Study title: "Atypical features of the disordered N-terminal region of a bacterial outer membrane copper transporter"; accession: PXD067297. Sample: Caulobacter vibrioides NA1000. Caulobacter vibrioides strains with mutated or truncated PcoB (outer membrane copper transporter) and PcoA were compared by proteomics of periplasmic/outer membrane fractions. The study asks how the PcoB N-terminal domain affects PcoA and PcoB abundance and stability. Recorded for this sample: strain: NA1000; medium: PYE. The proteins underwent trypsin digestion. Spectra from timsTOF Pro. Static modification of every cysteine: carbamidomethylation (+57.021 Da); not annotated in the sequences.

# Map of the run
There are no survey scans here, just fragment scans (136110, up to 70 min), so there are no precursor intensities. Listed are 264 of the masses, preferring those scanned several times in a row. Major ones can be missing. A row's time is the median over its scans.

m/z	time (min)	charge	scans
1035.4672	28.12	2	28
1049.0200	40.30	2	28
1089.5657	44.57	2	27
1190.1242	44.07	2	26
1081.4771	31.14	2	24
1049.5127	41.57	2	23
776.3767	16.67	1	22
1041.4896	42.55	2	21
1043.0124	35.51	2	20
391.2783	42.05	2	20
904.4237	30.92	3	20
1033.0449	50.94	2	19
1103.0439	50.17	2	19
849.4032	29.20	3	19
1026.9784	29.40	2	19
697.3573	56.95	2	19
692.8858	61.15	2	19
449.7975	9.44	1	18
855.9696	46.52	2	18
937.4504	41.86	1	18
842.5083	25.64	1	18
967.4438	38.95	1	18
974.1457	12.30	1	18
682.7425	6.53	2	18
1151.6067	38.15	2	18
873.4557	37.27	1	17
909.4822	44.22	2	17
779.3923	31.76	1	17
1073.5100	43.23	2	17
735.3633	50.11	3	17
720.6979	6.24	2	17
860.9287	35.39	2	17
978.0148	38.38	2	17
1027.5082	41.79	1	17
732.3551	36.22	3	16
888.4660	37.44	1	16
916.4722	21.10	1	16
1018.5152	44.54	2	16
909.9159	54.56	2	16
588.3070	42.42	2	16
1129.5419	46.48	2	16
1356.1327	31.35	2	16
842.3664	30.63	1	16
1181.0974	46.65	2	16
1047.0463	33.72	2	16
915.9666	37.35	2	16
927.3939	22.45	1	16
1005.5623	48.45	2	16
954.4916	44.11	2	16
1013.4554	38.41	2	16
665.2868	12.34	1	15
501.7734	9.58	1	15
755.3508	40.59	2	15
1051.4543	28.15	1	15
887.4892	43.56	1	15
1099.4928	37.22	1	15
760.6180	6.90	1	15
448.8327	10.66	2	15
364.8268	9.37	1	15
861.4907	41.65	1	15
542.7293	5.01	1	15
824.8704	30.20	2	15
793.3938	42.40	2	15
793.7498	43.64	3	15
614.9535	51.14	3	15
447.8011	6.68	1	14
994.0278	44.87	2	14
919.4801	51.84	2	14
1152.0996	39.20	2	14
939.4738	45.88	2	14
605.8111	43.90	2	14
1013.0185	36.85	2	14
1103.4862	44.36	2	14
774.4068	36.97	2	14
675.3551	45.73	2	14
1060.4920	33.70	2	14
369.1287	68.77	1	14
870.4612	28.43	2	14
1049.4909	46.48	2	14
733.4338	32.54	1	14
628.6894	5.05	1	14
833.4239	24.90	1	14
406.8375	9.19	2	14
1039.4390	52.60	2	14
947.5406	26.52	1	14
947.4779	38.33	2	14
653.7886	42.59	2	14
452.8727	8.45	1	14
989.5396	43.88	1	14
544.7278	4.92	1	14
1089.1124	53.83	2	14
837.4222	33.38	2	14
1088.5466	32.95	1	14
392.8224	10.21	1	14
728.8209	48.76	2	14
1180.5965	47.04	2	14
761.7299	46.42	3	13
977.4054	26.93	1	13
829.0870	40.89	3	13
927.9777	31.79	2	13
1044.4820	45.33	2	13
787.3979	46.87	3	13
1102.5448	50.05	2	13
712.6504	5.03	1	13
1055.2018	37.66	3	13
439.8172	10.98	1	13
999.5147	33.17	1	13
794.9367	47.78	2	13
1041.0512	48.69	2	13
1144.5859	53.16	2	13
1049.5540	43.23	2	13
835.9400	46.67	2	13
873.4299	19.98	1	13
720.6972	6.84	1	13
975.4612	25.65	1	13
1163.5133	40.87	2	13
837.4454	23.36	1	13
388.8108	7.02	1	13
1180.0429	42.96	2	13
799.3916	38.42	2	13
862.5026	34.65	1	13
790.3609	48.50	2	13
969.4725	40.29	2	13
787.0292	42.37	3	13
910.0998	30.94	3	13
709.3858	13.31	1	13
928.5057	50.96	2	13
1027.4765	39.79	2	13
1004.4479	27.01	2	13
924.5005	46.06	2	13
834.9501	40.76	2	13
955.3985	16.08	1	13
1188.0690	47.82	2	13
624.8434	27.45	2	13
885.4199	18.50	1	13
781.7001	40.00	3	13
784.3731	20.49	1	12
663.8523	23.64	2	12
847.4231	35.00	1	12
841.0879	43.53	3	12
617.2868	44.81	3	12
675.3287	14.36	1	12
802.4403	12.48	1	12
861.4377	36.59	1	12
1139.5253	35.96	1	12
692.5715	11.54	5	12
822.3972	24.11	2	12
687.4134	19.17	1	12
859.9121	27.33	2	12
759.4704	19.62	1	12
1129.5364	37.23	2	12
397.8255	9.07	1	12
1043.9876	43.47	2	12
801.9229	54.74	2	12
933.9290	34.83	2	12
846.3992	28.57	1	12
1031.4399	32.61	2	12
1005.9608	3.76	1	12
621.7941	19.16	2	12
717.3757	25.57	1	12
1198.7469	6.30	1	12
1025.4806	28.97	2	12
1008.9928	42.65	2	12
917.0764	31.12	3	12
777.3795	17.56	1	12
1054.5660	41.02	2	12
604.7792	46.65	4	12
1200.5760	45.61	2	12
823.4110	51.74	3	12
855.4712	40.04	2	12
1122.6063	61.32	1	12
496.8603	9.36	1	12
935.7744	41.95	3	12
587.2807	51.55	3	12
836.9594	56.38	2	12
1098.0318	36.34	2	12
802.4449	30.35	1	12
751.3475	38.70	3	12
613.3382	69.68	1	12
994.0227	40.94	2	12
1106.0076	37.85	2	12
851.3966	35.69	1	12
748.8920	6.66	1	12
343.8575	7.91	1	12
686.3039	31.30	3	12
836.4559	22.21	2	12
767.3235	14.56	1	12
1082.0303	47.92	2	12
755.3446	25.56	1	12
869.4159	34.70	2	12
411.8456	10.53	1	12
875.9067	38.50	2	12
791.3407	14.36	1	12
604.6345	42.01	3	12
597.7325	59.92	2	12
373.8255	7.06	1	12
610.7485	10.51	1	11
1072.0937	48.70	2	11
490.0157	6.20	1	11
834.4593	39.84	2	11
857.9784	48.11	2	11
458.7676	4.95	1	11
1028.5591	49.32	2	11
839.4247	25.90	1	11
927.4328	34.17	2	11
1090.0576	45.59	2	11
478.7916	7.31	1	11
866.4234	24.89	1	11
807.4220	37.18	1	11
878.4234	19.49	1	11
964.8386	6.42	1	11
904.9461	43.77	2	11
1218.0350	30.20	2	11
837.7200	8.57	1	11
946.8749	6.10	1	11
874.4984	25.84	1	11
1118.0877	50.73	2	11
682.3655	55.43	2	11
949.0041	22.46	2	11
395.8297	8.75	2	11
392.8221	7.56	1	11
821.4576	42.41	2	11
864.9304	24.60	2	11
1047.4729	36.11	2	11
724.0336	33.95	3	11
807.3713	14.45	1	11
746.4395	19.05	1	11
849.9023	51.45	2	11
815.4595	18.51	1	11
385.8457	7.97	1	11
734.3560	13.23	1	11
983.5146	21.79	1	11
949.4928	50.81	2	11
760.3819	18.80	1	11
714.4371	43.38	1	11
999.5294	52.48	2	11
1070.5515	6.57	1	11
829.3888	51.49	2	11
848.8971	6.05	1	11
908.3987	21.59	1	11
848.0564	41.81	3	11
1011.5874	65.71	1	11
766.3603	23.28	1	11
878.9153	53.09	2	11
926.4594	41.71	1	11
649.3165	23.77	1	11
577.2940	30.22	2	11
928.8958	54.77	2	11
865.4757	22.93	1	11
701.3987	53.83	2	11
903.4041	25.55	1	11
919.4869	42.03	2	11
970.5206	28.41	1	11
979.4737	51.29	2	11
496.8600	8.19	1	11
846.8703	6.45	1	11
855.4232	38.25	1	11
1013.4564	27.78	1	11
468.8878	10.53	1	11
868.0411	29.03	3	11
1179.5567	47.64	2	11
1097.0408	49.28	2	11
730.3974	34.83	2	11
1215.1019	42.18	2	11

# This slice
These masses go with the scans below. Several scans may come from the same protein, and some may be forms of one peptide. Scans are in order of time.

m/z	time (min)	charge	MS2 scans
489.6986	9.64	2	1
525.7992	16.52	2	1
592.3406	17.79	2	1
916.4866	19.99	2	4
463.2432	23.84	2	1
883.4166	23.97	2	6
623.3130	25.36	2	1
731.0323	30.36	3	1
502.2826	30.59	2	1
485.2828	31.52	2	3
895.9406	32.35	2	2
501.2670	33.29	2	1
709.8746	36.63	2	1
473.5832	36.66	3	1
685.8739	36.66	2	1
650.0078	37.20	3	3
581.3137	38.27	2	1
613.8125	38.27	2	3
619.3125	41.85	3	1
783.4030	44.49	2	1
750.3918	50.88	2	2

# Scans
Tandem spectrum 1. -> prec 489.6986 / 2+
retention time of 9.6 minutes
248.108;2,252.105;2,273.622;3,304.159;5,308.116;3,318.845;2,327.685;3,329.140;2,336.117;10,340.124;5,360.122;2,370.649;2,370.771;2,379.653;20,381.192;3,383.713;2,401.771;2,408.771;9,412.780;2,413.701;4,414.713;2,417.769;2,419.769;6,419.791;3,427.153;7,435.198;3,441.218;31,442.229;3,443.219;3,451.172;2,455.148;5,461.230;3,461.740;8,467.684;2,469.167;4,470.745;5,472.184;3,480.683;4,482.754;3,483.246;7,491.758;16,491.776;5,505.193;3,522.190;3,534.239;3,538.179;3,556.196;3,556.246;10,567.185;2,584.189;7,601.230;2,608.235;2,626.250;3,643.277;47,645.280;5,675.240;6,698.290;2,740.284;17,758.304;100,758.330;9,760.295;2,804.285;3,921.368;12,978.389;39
Putative IDs:
1. GYDSDHER, confident
Source protein: Methylmalonyl-CoA mutase (CCNA_02459, A0A0H3C9U4)
Assignments: 304.159 (y2), 336.117 (b3), 340.124 (int SDH), 370.649 (y6-H2O^2), 379.653 (y6^2), 441.218 (y3), 455.148 (int DSDH), 469.167 (int SDHE), 538.179 (b5), 556.246 (y4), 626.250 (y5-NH3), 643.277 (y5), 675.240 (b6), 740.284 (y6-H2O), 758.304 (y6), 804.285 (b7), 921.368 (y7), 978.389 (precursor)

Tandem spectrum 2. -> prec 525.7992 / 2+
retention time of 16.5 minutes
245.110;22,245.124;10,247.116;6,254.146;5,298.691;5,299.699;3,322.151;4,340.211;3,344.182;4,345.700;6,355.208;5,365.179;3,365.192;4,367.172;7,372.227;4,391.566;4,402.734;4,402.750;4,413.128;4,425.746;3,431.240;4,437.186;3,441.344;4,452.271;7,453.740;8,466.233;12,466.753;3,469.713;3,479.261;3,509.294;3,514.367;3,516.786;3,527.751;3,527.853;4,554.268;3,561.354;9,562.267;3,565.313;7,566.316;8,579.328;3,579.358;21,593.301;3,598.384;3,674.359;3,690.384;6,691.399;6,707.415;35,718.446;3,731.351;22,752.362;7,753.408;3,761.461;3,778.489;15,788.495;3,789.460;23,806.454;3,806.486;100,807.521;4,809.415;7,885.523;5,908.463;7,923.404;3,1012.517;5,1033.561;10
Putative IDs:
1. KIVTHQVPE, fairly confident
Source protein: ATP-dependent clp protease ATP-binding subunit ClpA (clpA, A0A0H3C9D6)
Assignments: 245.110 (y2), 344.182 (y3), 345.700 (b6-NH3^2), 365.192 (int HQV), 367.172 (int THQ), 452.271 (b8^2), 516.786 (precursor-H2O^2), 561.354 (b5-H2O), 579.358 (b5), 690.384 (b6-NH3), 707.415 (b6), 778.489 (a7), 789.460 (b7-NH3), 806.486 (b7), 809.415 (y7), 885.523 (b8-H2O)

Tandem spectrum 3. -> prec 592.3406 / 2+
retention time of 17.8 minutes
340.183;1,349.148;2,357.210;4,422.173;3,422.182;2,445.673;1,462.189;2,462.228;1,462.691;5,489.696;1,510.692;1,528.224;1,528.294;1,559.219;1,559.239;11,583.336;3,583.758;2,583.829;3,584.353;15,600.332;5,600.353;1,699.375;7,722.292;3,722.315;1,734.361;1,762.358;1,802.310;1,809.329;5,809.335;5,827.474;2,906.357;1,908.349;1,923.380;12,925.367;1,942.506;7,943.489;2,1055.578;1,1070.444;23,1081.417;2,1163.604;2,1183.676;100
Putative IDs:
1. KLDKDPLAQR, confident
Source protein: Parvulin-like PPIase (CCNA_03163, A0A0H3CAX1)
Assignments: 340.183 (b3-NH3), 357.210 (b3), 528.294 (y9^2), 583.336 (precursor-H2O^2), 583.829 (precursor-NH3^2), 584.353 (y5), 600.332 (b5), 699.375 (y6), 827.474 (y7), 942.506 (y8), 1055.578 (y9), 1183.676 (precursor)
Likely also present: IFNSYHCSR (2+), giving 422.182 (y3), 559.239 (y4), 762.358 (b6), 809.335 (y6), 923.380 (y7), 1070.444 (y8)

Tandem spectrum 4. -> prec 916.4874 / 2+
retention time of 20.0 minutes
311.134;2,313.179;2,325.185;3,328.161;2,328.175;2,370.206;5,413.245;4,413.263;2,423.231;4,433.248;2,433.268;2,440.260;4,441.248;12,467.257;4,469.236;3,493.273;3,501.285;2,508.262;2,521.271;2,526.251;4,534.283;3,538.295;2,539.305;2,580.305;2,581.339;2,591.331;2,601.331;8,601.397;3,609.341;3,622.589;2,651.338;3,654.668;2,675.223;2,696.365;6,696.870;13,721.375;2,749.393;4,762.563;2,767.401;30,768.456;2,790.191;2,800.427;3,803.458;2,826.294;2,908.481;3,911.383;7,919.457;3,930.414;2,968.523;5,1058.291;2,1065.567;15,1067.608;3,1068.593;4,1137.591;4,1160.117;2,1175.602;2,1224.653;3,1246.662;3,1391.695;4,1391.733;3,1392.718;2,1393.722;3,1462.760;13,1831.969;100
Putative IDs:
1. LQGAAPASAPPAAQPAQSAK, confident
Source protein: Parvulin-like PPIase (CCNA_03163, A0A0H3CAX1)
Assignments: 328.161 (int QGAA), 370.206 (b4), 423.231 (b5-H2O), 433.248 (y4), 441.248 (b5), 521.271 (b6-NH3), 538.295 (b6), 581.339 (a7), 591.331 (b7-H2O), 601.331 (y6), 609.341 (b7), 696.365 (b8), 749.393 (b9-H2O), 767.401 (b9), 800.427 (y8), 968.523 (y10), 1065.567 (y11), 1391.733 (y15), 1462.760 (y16), 1831.969 (precursor)

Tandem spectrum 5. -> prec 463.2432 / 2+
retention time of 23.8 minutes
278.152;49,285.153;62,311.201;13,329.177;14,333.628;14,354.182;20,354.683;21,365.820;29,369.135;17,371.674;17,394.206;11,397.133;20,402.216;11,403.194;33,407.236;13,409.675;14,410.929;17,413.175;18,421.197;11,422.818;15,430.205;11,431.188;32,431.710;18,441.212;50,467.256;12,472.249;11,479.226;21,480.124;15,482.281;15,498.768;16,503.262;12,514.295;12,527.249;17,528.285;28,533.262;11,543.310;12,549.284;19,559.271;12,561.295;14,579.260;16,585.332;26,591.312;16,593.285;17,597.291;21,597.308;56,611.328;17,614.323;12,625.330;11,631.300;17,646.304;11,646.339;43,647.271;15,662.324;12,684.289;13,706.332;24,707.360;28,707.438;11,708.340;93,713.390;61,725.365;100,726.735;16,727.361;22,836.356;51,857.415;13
Putative IDs:
1. SIQGVYMK, fairly confident
Source protein: Methylmalonyl-CoA mutase (CCNA_02459, A0A0H3C9U4)
Assignments: 278.152 (y2), 285.153 (int QGV), 329.177 (b3), 441.212 (y3), 467.256 (b5-H2O), 597.308 (y5), 631.300 (b6-NH3), 708.340 (y6-NH3), 725.365 (y6)

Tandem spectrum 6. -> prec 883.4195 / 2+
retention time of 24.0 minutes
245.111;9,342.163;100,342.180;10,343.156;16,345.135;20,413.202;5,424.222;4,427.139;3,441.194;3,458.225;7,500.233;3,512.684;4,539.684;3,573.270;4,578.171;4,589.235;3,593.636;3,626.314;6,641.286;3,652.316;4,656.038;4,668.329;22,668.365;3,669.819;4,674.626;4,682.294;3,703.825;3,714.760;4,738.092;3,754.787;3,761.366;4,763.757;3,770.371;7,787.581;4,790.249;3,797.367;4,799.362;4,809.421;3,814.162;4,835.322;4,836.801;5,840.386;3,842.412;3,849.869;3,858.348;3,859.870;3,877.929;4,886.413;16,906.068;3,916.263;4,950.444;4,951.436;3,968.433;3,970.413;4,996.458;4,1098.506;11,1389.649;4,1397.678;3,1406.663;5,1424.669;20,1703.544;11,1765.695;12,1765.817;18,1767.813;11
Putative IDs:
1. SQELPAGSAQEPASAPPE, confident
Source protein: Parvulin-like PPIase (CCNA_03163, A0A0H3CAX1)
Assignments: 245.111 (y2), 342.163 (y3), 345.135 (b3), 413.202 (y4), 424.222 (int PASAP), 441.194 (b4-NH3), 458.225 (b4), 500.233 (y5), 626.314 (b6), 668.329 (y7), 770.371 (b8), 797.367 (y8), 951.436 (b10-H2O), 996.458 (y10), 1098.506 (b11), 1406.663 (b15-H2O), 1424.669 (b15), 1765.817 (precursor)

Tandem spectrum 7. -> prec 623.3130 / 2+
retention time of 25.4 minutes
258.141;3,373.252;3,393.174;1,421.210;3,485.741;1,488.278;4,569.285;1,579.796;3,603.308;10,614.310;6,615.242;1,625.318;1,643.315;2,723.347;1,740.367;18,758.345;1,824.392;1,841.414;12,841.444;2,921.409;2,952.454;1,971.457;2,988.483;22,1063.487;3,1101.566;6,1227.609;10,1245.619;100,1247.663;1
Putative IDs:
1. SGIFTHDDVVR, confident
Source protein: Indole-3-glycerol phosphate synthase (trpC, B8GWP9)
Assignments: 258.141 (b3), 373.252 (y3), 421.210 (y7^2), 485.741 (y8-H2O^2), 488.278 (y4), 579.796 (y10^2), 603.308 (y5), 614.310 (precursor-H2O^2), 643.315 (b6), 723.347 (y6-NH3), 740.367 (y6), 758.345 (b7), 824.392 (y7-NH3), 841.414 (y7), 971.457 (y8-NH3), 988.483 (y8), 1101.566 (y9), 1245.619 (precursor)

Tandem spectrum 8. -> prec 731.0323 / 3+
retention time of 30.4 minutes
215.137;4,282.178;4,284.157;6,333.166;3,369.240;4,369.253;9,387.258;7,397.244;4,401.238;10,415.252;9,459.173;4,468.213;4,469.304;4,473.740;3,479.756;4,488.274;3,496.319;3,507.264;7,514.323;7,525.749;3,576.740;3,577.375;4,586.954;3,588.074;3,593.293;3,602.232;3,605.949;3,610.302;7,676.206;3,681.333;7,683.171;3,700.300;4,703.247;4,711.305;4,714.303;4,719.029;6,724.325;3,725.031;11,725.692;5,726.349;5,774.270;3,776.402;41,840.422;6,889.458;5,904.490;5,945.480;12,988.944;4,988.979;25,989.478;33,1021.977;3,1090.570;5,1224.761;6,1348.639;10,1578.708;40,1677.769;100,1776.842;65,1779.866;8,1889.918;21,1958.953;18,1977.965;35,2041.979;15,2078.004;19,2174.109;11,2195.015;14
Putative IDs:
1. LTSLVVDDEEDAKPTAGFQR, confident
Source protein: ATP-dependent clp protease ATP-binding subunit ClpA (clpA, A0A0H3C9D6)
Assignments: 215.137 (b2), 284.157 (b3-H2O), 387.258 (a4), 397.244 (b4-H2O), 401.238 (int TSLV), 415.252 (b4), 459.173 (int VDDE), 479.756 (y9-NH3^2), 488.274 (y9^2), 496.319 (b5-H2O), 507.264 (y4), 514.323 (b5), 610.302 (y11^2), 725.031 (precursor-H2O^3), 776.402 (y7), 904.490 (y8), 945.480 (y17^2), 988.979 (y18^2), 989.478 (y18^2 iso1), 1090.570 (y10), 1348.639 (y12), 1578.708 (y14), 1677.769 (y15), 1776.842 (y16), 1889.918 (y17), 1958.953 (y18-H2O), 2078.004 (y19)

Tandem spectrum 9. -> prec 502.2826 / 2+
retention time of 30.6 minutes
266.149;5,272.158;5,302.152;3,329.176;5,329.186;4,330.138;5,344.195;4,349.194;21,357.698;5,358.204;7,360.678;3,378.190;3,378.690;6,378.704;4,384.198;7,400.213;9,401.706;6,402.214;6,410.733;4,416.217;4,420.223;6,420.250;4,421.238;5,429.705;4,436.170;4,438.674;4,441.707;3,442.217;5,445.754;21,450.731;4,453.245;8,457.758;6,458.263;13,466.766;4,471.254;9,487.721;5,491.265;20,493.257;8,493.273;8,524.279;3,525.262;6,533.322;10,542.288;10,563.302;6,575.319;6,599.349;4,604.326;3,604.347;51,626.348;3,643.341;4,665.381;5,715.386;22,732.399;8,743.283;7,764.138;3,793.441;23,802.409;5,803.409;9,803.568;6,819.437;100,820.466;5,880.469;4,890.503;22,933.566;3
Putative IDs:
1. ALSQLAAAMK, confident
Source protein: ATP-dependent clp protease ATP-binding subunit ClpA (clpA, A0A0H3C9D6)
Assignments: 272.158 (b3), 349.194 (y3), 400.213 (b4), 401.706 (y8-NH3^2), 402.214 (y4-H2O), 420.223 (y4), 457.758 (y9-H2O^2), 466.766 (y9^2), 491.265 (y5), 493.273 (precursor-H2O^2), 604.347 (y6), 715.386 (y7-NH3), 732.399 (y7), 802.409 (y8-NH3), 819.437 (y8)

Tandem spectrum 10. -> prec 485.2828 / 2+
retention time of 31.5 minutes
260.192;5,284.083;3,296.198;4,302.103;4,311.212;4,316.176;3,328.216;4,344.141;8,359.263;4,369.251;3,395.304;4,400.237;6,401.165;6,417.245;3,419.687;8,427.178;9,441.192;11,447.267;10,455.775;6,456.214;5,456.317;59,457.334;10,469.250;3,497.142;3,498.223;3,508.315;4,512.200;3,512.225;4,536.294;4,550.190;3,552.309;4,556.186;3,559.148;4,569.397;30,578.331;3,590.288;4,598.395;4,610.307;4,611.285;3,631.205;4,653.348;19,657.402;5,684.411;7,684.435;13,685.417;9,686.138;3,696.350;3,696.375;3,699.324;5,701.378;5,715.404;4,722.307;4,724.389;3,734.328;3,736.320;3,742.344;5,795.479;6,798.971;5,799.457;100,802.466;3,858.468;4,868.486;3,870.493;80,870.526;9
Putative IDs:
1. VADDIPVLK, confident
Source protein: Methylmalonyl-CoA mutase (CCNA_02459, A0A0H3C9U4)
Assignments: 260.192 (y2), 359.263 (y3), 400.237 (y7^2), 401.165 (b4), 456.317 (y4), 569.397 (y5), 684.435 (y6), 799.457 (y7), 870.493 (y8)

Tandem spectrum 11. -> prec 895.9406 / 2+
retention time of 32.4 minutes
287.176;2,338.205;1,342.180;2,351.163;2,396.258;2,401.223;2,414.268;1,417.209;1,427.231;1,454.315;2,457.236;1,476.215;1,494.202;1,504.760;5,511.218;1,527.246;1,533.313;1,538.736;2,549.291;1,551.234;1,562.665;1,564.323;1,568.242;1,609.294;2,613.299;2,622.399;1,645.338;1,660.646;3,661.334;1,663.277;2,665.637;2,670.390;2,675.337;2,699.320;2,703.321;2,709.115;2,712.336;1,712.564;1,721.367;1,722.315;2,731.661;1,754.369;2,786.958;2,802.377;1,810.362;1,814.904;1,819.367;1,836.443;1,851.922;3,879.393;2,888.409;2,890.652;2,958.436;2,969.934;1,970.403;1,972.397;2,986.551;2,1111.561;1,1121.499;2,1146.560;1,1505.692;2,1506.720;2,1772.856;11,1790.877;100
Putative IDs:
1. YPSYGLNYYQQKPVA, leaning
Source protein: Kappa-casein (CSN3, P02668, Bos taurus), a common contaminant, if the peptide is right
Assignments: 396.258 (y4-H2O), 414.268 (y4), 511.218 (b4), 568.242 (b5), 670.390 (y6), 958.436 (b8), 1121.499 (b9), 1505.692 (b12), 1790.877 (precursor)

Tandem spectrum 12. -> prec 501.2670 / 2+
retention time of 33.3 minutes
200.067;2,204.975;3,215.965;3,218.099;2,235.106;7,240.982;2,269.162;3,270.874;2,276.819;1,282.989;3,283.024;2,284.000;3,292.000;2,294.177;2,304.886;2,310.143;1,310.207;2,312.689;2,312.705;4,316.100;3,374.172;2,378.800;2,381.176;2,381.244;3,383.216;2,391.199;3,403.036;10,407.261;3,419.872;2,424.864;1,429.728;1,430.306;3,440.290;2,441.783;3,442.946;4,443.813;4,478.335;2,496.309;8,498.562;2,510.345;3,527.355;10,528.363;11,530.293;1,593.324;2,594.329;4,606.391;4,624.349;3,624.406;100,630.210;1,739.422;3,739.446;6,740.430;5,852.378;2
Putative IDs:
1. DFDPPVLAK, fairly confident
Source protein: Indole-3-glycerol phosphate synthase (trpC, B8GWP9)
Assignments: 235.106 (a2), 312.705 (y6^2), 430.306 (y4), 527.355 (y5), 624.406 (y6), 739.446 (y7)

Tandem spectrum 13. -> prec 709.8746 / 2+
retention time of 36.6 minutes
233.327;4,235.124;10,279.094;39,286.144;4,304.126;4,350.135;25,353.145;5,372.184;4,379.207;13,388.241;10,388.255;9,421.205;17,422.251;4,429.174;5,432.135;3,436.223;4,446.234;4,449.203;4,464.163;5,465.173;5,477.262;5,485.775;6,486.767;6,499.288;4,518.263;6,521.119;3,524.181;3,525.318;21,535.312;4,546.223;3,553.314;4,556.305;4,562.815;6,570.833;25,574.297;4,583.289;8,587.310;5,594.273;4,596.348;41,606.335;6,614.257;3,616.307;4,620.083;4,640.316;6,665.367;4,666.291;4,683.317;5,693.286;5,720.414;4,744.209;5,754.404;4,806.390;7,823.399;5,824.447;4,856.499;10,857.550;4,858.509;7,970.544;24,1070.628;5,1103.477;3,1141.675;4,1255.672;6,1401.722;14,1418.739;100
Putative IDs:
1. YDAVNFIAHGIAK, confident
Source protein: ATP-dependent clp protease ATP-binding subunit ClpA (clpA, A0A0H3C9D6)
Assignments: 279.094 (b2), 350.135 (b3), 379.207 (int IAHG), 388.255 (y4), 421.205 (a4), 449.203 (b4), 477.262 (y9-NH3^2), 485.775 (y9^2), 525.318 (y5), 535.312 (y10^2), 546.223 (b5-NH3), 570.833 (y11^2), 596.348 (y6), 693.286 (b6-NH3), 823.399 (b7), 856.499 (y8), 970.544 (y9), 1255.672 (y12), 1418.739 (precursor)

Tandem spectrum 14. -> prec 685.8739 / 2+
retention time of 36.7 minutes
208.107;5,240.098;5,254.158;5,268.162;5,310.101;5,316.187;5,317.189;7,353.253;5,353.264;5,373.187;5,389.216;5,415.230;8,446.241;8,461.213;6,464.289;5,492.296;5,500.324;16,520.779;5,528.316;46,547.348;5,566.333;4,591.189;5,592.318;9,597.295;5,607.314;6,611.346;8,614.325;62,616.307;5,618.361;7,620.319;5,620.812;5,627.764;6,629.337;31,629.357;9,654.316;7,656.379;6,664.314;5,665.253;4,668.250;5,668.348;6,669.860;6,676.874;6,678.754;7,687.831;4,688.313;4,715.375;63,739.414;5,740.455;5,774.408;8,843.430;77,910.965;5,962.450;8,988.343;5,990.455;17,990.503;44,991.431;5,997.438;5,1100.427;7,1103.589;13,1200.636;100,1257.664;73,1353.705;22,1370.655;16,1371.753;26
Putative IDs:
1. IGPLFQTPAEAAR, confident
Source protein: Methylmalonyl-CoA mutase (CCNA_02459, A0A0H3C9U4)
Assignments: 268.162 (b3), 317.189 (y3), 389.216 (int LFQ), 446.241 (y4), 500.324 (a5), 528.316 (b5), 592.318 (y11-NH3^2), 597.295 (y6-NH3), 614.325 (y6), 620.319 (y12-H2O^2), 620.812 (y12-NH3^2), 629.337 (y12^2), 656.379 (b6), 676.874 (precursor-H2O^2), 715.375 (y7), 739.414 (b7-H2O), 843.430 (y8), 990.503 (y9), 1103.589 (y10), 1200.636 (y11), 1257.664 (y12)

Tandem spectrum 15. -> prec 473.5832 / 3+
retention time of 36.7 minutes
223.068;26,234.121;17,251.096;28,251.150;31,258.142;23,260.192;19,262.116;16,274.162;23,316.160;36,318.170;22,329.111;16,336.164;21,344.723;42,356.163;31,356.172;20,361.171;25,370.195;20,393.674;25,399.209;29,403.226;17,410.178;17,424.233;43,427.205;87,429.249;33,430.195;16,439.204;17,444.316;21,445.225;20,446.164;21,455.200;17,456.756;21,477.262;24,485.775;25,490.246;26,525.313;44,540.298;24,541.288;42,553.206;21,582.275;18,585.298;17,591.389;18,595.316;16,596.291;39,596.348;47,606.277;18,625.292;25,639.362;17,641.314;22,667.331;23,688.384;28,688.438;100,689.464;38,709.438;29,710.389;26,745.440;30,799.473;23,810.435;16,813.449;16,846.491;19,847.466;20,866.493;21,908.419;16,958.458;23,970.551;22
Same neutral mass as scan 13, at another charge and at about the same time. Recurring here: that scan's y5, y6, y9 and y9^2.
Putative IDs:
1. YDAVNFIAHGIAK, fairly confident
Source protein: ATP-dependent clp protease ATP-binding subunit ClpA (clpA, A0A0H3C9D6)
Assignments: 477.262 (y9-NH3^2), 485.775 (y9^2), 525.313 (y5), 596.348 (y6), 709.438 (y7), 970.551 (y9)

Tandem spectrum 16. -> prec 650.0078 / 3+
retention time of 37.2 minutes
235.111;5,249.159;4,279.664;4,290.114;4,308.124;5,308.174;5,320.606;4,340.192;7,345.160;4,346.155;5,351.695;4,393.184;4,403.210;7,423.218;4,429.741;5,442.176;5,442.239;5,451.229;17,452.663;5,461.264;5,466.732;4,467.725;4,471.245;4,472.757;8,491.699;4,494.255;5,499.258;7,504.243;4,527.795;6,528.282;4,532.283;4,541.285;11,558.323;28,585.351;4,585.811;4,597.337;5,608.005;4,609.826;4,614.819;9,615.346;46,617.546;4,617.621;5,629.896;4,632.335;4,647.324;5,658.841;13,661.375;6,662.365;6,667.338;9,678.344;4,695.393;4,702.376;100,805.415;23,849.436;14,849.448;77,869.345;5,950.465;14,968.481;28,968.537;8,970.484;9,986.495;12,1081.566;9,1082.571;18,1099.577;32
Putative IDs:
1. EPNKPIGSYLFSGPTGVGK, fairly confident
Source protein: ATP-dependent clp protease ATP-binding subunit ClpA (clpA, A0A0H3C9D6)
Assignments: 279.664 (y6^2), 290.114 (int GSY-H2O), 308.124 (int GSY), 308.174 (y7^2), 340.192 (b6^2), 351.695 (y8^2), 403.210 (b8-H2O^2), 451.229 (b4-H2O), 461.264 (y5), 472.757 (y10-H2O^2), 541.285 (b10-H2O^2), 558.323 (y6), 597.337 (y7-H2O), 614.819 (b11-H2O^2), 615.346 (y7), 658.841 (b12-NH3^2), 661.375 (b6-H2O), 667.338 (b12^2), 702.376 (y8), 805.415 (b8-H2O), 849.448 (y9), 968.481 (b9-H2O), 986.495 (b9), 1081.566 (b10-H2O), 1082.571 (b10-NH3), 1099.577 (b10)

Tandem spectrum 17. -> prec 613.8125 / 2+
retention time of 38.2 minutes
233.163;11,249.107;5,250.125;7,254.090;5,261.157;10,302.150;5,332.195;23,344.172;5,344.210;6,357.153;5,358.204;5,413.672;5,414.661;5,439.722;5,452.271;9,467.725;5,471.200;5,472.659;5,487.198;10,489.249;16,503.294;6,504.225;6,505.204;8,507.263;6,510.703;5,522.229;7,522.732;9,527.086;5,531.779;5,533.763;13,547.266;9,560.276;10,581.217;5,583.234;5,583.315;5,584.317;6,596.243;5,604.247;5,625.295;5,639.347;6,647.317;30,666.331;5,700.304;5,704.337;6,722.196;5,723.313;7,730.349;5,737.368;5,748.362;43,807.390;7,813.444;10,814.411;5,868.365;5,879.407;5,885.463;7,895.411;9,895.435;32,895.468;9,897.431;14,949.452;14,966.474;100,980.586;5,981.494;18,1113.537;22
Putative IDs:
1. IFAFTSANMPK, confident
Source protein: Methylmalonyl-CoA mutase (CCNA_02459, A0A0H3C9U4)
Assignments: 233.163 (a2), 261.157 (b2), 332.195 (b3), 489.249 (y4), 560.276 (y5), 647.317 (y6), 730.349 (y7-H2O), 748.362 (y7), 895.435 (y8), 949.452 (y9-NH3), 966.474 (y9), 1113.537 (y10)

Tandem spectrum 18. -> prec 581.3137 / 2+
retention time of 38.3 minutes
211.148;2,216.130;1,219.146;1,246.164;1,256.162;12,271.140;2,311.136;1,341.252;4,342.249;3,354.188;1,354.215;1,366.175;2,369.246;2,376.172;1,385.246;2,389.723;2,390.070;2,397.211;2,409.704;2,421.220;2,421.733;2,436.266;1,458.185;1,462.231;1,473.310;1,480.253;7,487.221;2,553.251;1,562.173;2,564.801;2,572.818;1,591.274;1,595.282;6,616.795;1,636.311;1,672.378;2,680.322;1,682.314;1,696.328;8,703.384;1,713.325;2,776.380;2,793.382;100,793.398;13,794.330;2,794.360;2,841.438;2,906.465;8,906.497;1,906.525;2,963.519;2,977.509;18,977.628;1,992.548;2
Putative IDs:
1. ALALPTDFSAR, confident
Source protein: Methylmalonyl-CoA mutase (CCNA_02459, A0A0H3C9U4)
Assignments: 256.162 (b3), 341.252 (a4), 369.246 (b4), 480.253 (y4), 595.282 (y5), 696.328 (y6), 793.382 (y7), 906.465 (y8), 977.509 (y9)

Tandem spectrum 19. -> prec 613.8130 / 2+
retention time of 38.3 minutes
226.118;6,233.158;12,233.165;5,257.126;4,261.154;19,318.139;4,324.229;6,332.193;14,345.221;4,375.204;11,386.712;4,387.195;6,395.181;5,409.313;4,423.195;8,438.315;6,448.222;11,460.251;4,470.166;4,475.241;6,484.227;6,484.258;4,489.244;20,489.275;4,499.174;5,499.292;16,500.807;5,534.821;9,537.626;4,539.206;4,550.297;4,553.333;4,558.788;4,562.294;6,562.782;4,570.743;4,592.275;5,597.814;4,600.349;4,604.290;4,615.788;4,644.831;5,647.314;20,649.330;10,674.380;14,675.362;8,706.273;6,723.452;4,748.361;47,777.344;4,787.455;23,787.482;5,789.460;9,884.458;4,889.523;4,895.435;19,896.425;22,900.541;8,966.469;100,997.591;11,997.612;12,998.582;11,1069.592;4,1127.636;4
Same precursor as scan 17 and at about the same time. Shared peaks include scan 17's b2, b3, y4, y6, y7, y8 and y9.
Putative IDs:
1. IFAFTSANMPK, confident
Source protein: Methylmalonyl-CoA mutase (CCNA_02459, A0A0H3C9U4)
Assignments: 233.165 (a2), 261.154 (b2), 332.193 (b3), 375.204 (y3), 448.222 (y8^2), 489.244 (y4), 562.294 (b5-H2O), 647.314 (y6), 649.330 (b6-H2O), 748.361 (y7), 895.435 (y8), 966.469 (y9)

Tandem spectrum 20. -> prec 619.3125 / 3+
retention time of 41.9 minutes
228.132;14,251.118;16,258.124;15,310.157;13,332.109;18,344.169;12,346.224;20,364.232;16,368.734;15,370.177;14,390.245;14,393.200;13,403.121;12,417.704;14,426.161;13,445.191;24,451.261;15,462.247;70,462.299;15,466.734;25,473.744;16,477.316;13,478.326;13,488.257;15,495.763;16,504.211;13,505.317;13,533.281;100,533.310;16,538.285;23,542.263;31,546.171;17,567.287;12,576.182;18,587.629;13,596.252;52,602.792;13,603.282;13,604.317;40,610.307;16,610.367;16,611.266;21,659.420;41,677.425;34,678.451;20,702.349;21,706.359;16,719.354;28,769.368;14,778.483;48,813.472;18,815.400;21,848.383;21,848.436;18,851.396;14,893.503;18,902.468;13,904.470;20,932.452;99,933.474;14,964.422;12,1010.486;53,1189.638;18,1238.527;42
Putative IDs:
1. HLLLSLTDDEDAAGVMR, confident
Source protein: ATP-dependent clp protease ATP-binding subunit ClpA (clpA, A0A0H3C9D6)
Assignments: 228.132 (int AGV), 332.109 (int TDD), 346.224 (b3-H2O), 364.232 (b3), 445.191 (int LTDD), 462.247 (y4), 477.316 (b4), 495.763 (b9-H2O^2), 533.281 (y5), 604.317 (y6), 659.420 (b6-H2O), 677.425 (b6), 719.354 (y7), 778.483 (b7), 848.383 (y8), 893.503 (b8)

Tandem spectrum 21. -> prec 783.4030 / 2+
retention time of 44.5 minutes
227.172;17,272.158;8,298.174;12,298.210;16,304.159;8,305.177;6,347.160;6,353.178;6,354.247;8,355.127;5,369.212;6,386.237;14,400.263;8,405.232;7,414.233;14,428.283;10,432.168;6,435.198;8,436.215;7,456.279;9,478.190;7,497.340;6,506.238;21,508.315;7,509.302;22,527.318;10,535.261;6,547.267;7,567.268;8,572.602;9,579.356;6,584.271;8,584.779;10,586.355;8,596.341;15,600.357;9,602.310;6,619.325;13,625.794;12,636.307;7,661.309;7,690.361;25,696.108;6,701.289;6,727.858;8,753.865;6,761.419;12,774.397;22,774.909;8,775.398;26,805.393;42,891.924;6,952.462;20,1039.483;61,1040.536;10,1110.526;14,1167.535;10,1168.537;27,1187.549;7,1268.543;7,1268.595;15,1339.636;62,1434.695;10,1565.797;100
Putative IDs:
1. LLATGASFDALAMER, confident
Source protein: Parvulin-like PPIase (CCNA_03163, A0A0H3CAX1)
Assignments: 227.172 (b2), 298.210 (b3), 304.159 (y2), 428.283 (a5), 435.198 (y3), 456.279 (b5), 506.238 (y4), 509.302 (b6-H2O), 527.318 (b6), 584.271 (y11^2), 596.341 (b7-H2O), 619.325 (y5), 625.794 (y12-H2O^2), 661.309 (y13-H2O^2), 690.361 (y6), 761.419 (b8), 774.397 (precursor-H2O^2), 805.393 (y7), 952.462 (y8), 1039.483 (y9), 1110.526 (y10), 1167.535 (y11), 1268.595 (y12), 1339.636 (y13), 1434.695 (y14-H2O), 1565.797 (precursor)

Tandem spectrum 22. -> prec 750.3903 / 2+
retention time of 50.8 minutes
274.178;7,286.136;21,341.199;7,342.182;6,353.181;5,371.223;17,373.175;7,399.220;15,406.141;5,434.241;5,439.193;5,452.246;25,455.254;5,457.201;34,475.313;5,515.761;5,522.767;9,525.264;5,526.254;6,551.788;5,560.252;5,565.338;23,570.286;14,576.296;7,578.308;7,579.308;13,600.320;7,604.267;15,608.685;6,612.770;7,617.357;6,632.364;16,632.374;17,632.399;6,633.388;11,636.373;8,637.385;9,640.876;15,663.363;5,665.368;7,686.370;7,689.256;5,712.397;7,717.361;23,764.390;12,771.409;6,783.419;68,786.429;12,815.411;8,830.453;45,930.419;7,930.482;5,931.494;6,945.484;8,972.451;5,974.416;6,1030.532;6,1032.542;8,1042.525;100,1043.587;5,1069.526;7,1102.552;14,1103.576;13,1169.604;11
Putative IDs:
1. DAGAAAIFPPGTVIAE, fairly confident
Source protein: Methylmalonyl-CoA mutase (CCNA_02459, A0A0H3C9U4)
Assignments: 342.182 (int FPP), 353.181 (int PPGT), 439.193 (b6-H2O), 452.246 (int PPGTV), 457.201 (b6), 570.286 (b7), 686.370 (y7), 717.361 (b8), 783.419 (y8), 930.482 (y9), 1043.587 (y10), 1069.526 (b12)

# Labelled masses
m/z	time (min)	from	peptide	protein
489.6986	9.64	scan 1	GYDSDHER	Methylmalonyl-CoA mutase (A0A0H3C9U4)
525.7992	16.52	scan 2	KIVTHQVPE	clpA
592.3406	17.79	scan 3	KLDKDPLAQR	Parvulin-like PPIase (A0A0H3CAX1)
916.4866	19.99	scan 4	LQGAAPASAPPAAQPAQSAK	Parvulin-like PPIase (A0A0H3CAX1)
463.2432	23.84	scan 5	SIQGVYMK	Methylmalonyl-CoA mutase (A0A0H3C9U4)
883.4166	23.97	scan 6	SQELPAGSAQEPASAPPE	Parvulin-like PPIase (A0A0H3CAX1)
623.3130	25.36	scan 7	SGIFTHDDVVR	trpC
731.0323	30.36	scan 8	LTSLVVDDEEDAKPTAGFQR	clpA
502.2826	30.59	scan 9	ALSQLAAAMK	clpA
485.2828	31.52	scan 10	VADDIPVLK	Methylmalonyl-CoA mutase (A0A0H3C9U4)
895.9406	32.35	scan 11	YPSYGLNYYQQKPVA (uncertain)	CSN3 of Bos taurus, a contaminant, if the peptide is right
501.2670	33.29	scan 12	DFDPPVLAK	trpC
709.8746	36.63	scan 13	YDAVNFIAHGIAK	clpA
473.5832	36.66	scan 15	YDAVNFIAHGIAK	clpA
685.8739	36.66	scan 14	IGPLFQTPAEAAR	Methylmalonyl-CoA mutase (A0A0H3C9U4)
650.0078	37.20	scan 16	EPNKPIGSYLFSGPTGVGK	clpA
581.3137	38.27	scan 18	ALALPTDFSAR	Methylmalonyl-CoA mutase (A0A0H3C9U4)
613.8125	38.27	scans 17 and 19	IFAFTSANMPK	Methylmalonyl-CoA mutase (A0A0H3C9U4)
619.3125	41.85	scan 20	HLLLSLTDDEDAAGVMR	clpA
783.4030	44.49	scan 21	LLATGASFDALAMER	Parvulin-like PPIase (A0A0H3CAX1)
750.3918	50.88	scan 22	DAGAAAIFPPGTVIAE	Methylmalonyl-CoA mutase (A0A0H3C9U4)

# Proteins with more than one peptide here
- Scans 1, 5, 10, 14, 17, 18, 19 and 22: 7 peptides of Methylmalonyl-CoA mutase (CCNA_02459, A0A0H3C9U4). These scans cover residues 112-119, 212-222, 360-370, 463-471, 548-555, 613-625 and 681-696 of its 714 residues.
- Scans 2, 8, 9, 13, 15, 16 and 20: 6 peptides of ATP-dependent clp protease ATP-binding subunit ClpA (clpA, A0A0H3C9D6). These scans cover residues 31-47, 68-87, 133-145, 242-250, 478-487 and 495-513 of its 776 residues.
- Scans 3, 4, 6 and 21: 4 peptides of Parvulin-like PPIase (CCNA_03163, A0A0H3CAX1). These scans cover residues 99-108, 172-186 and 285-322 of its 323 residues.
- Scans 7 and 12: 2 peptides of Indole-3-glycerol phosphate synthase (trpC, B8GWP9). These scans cover residues 73-81 and 222-232 of its 262 residues.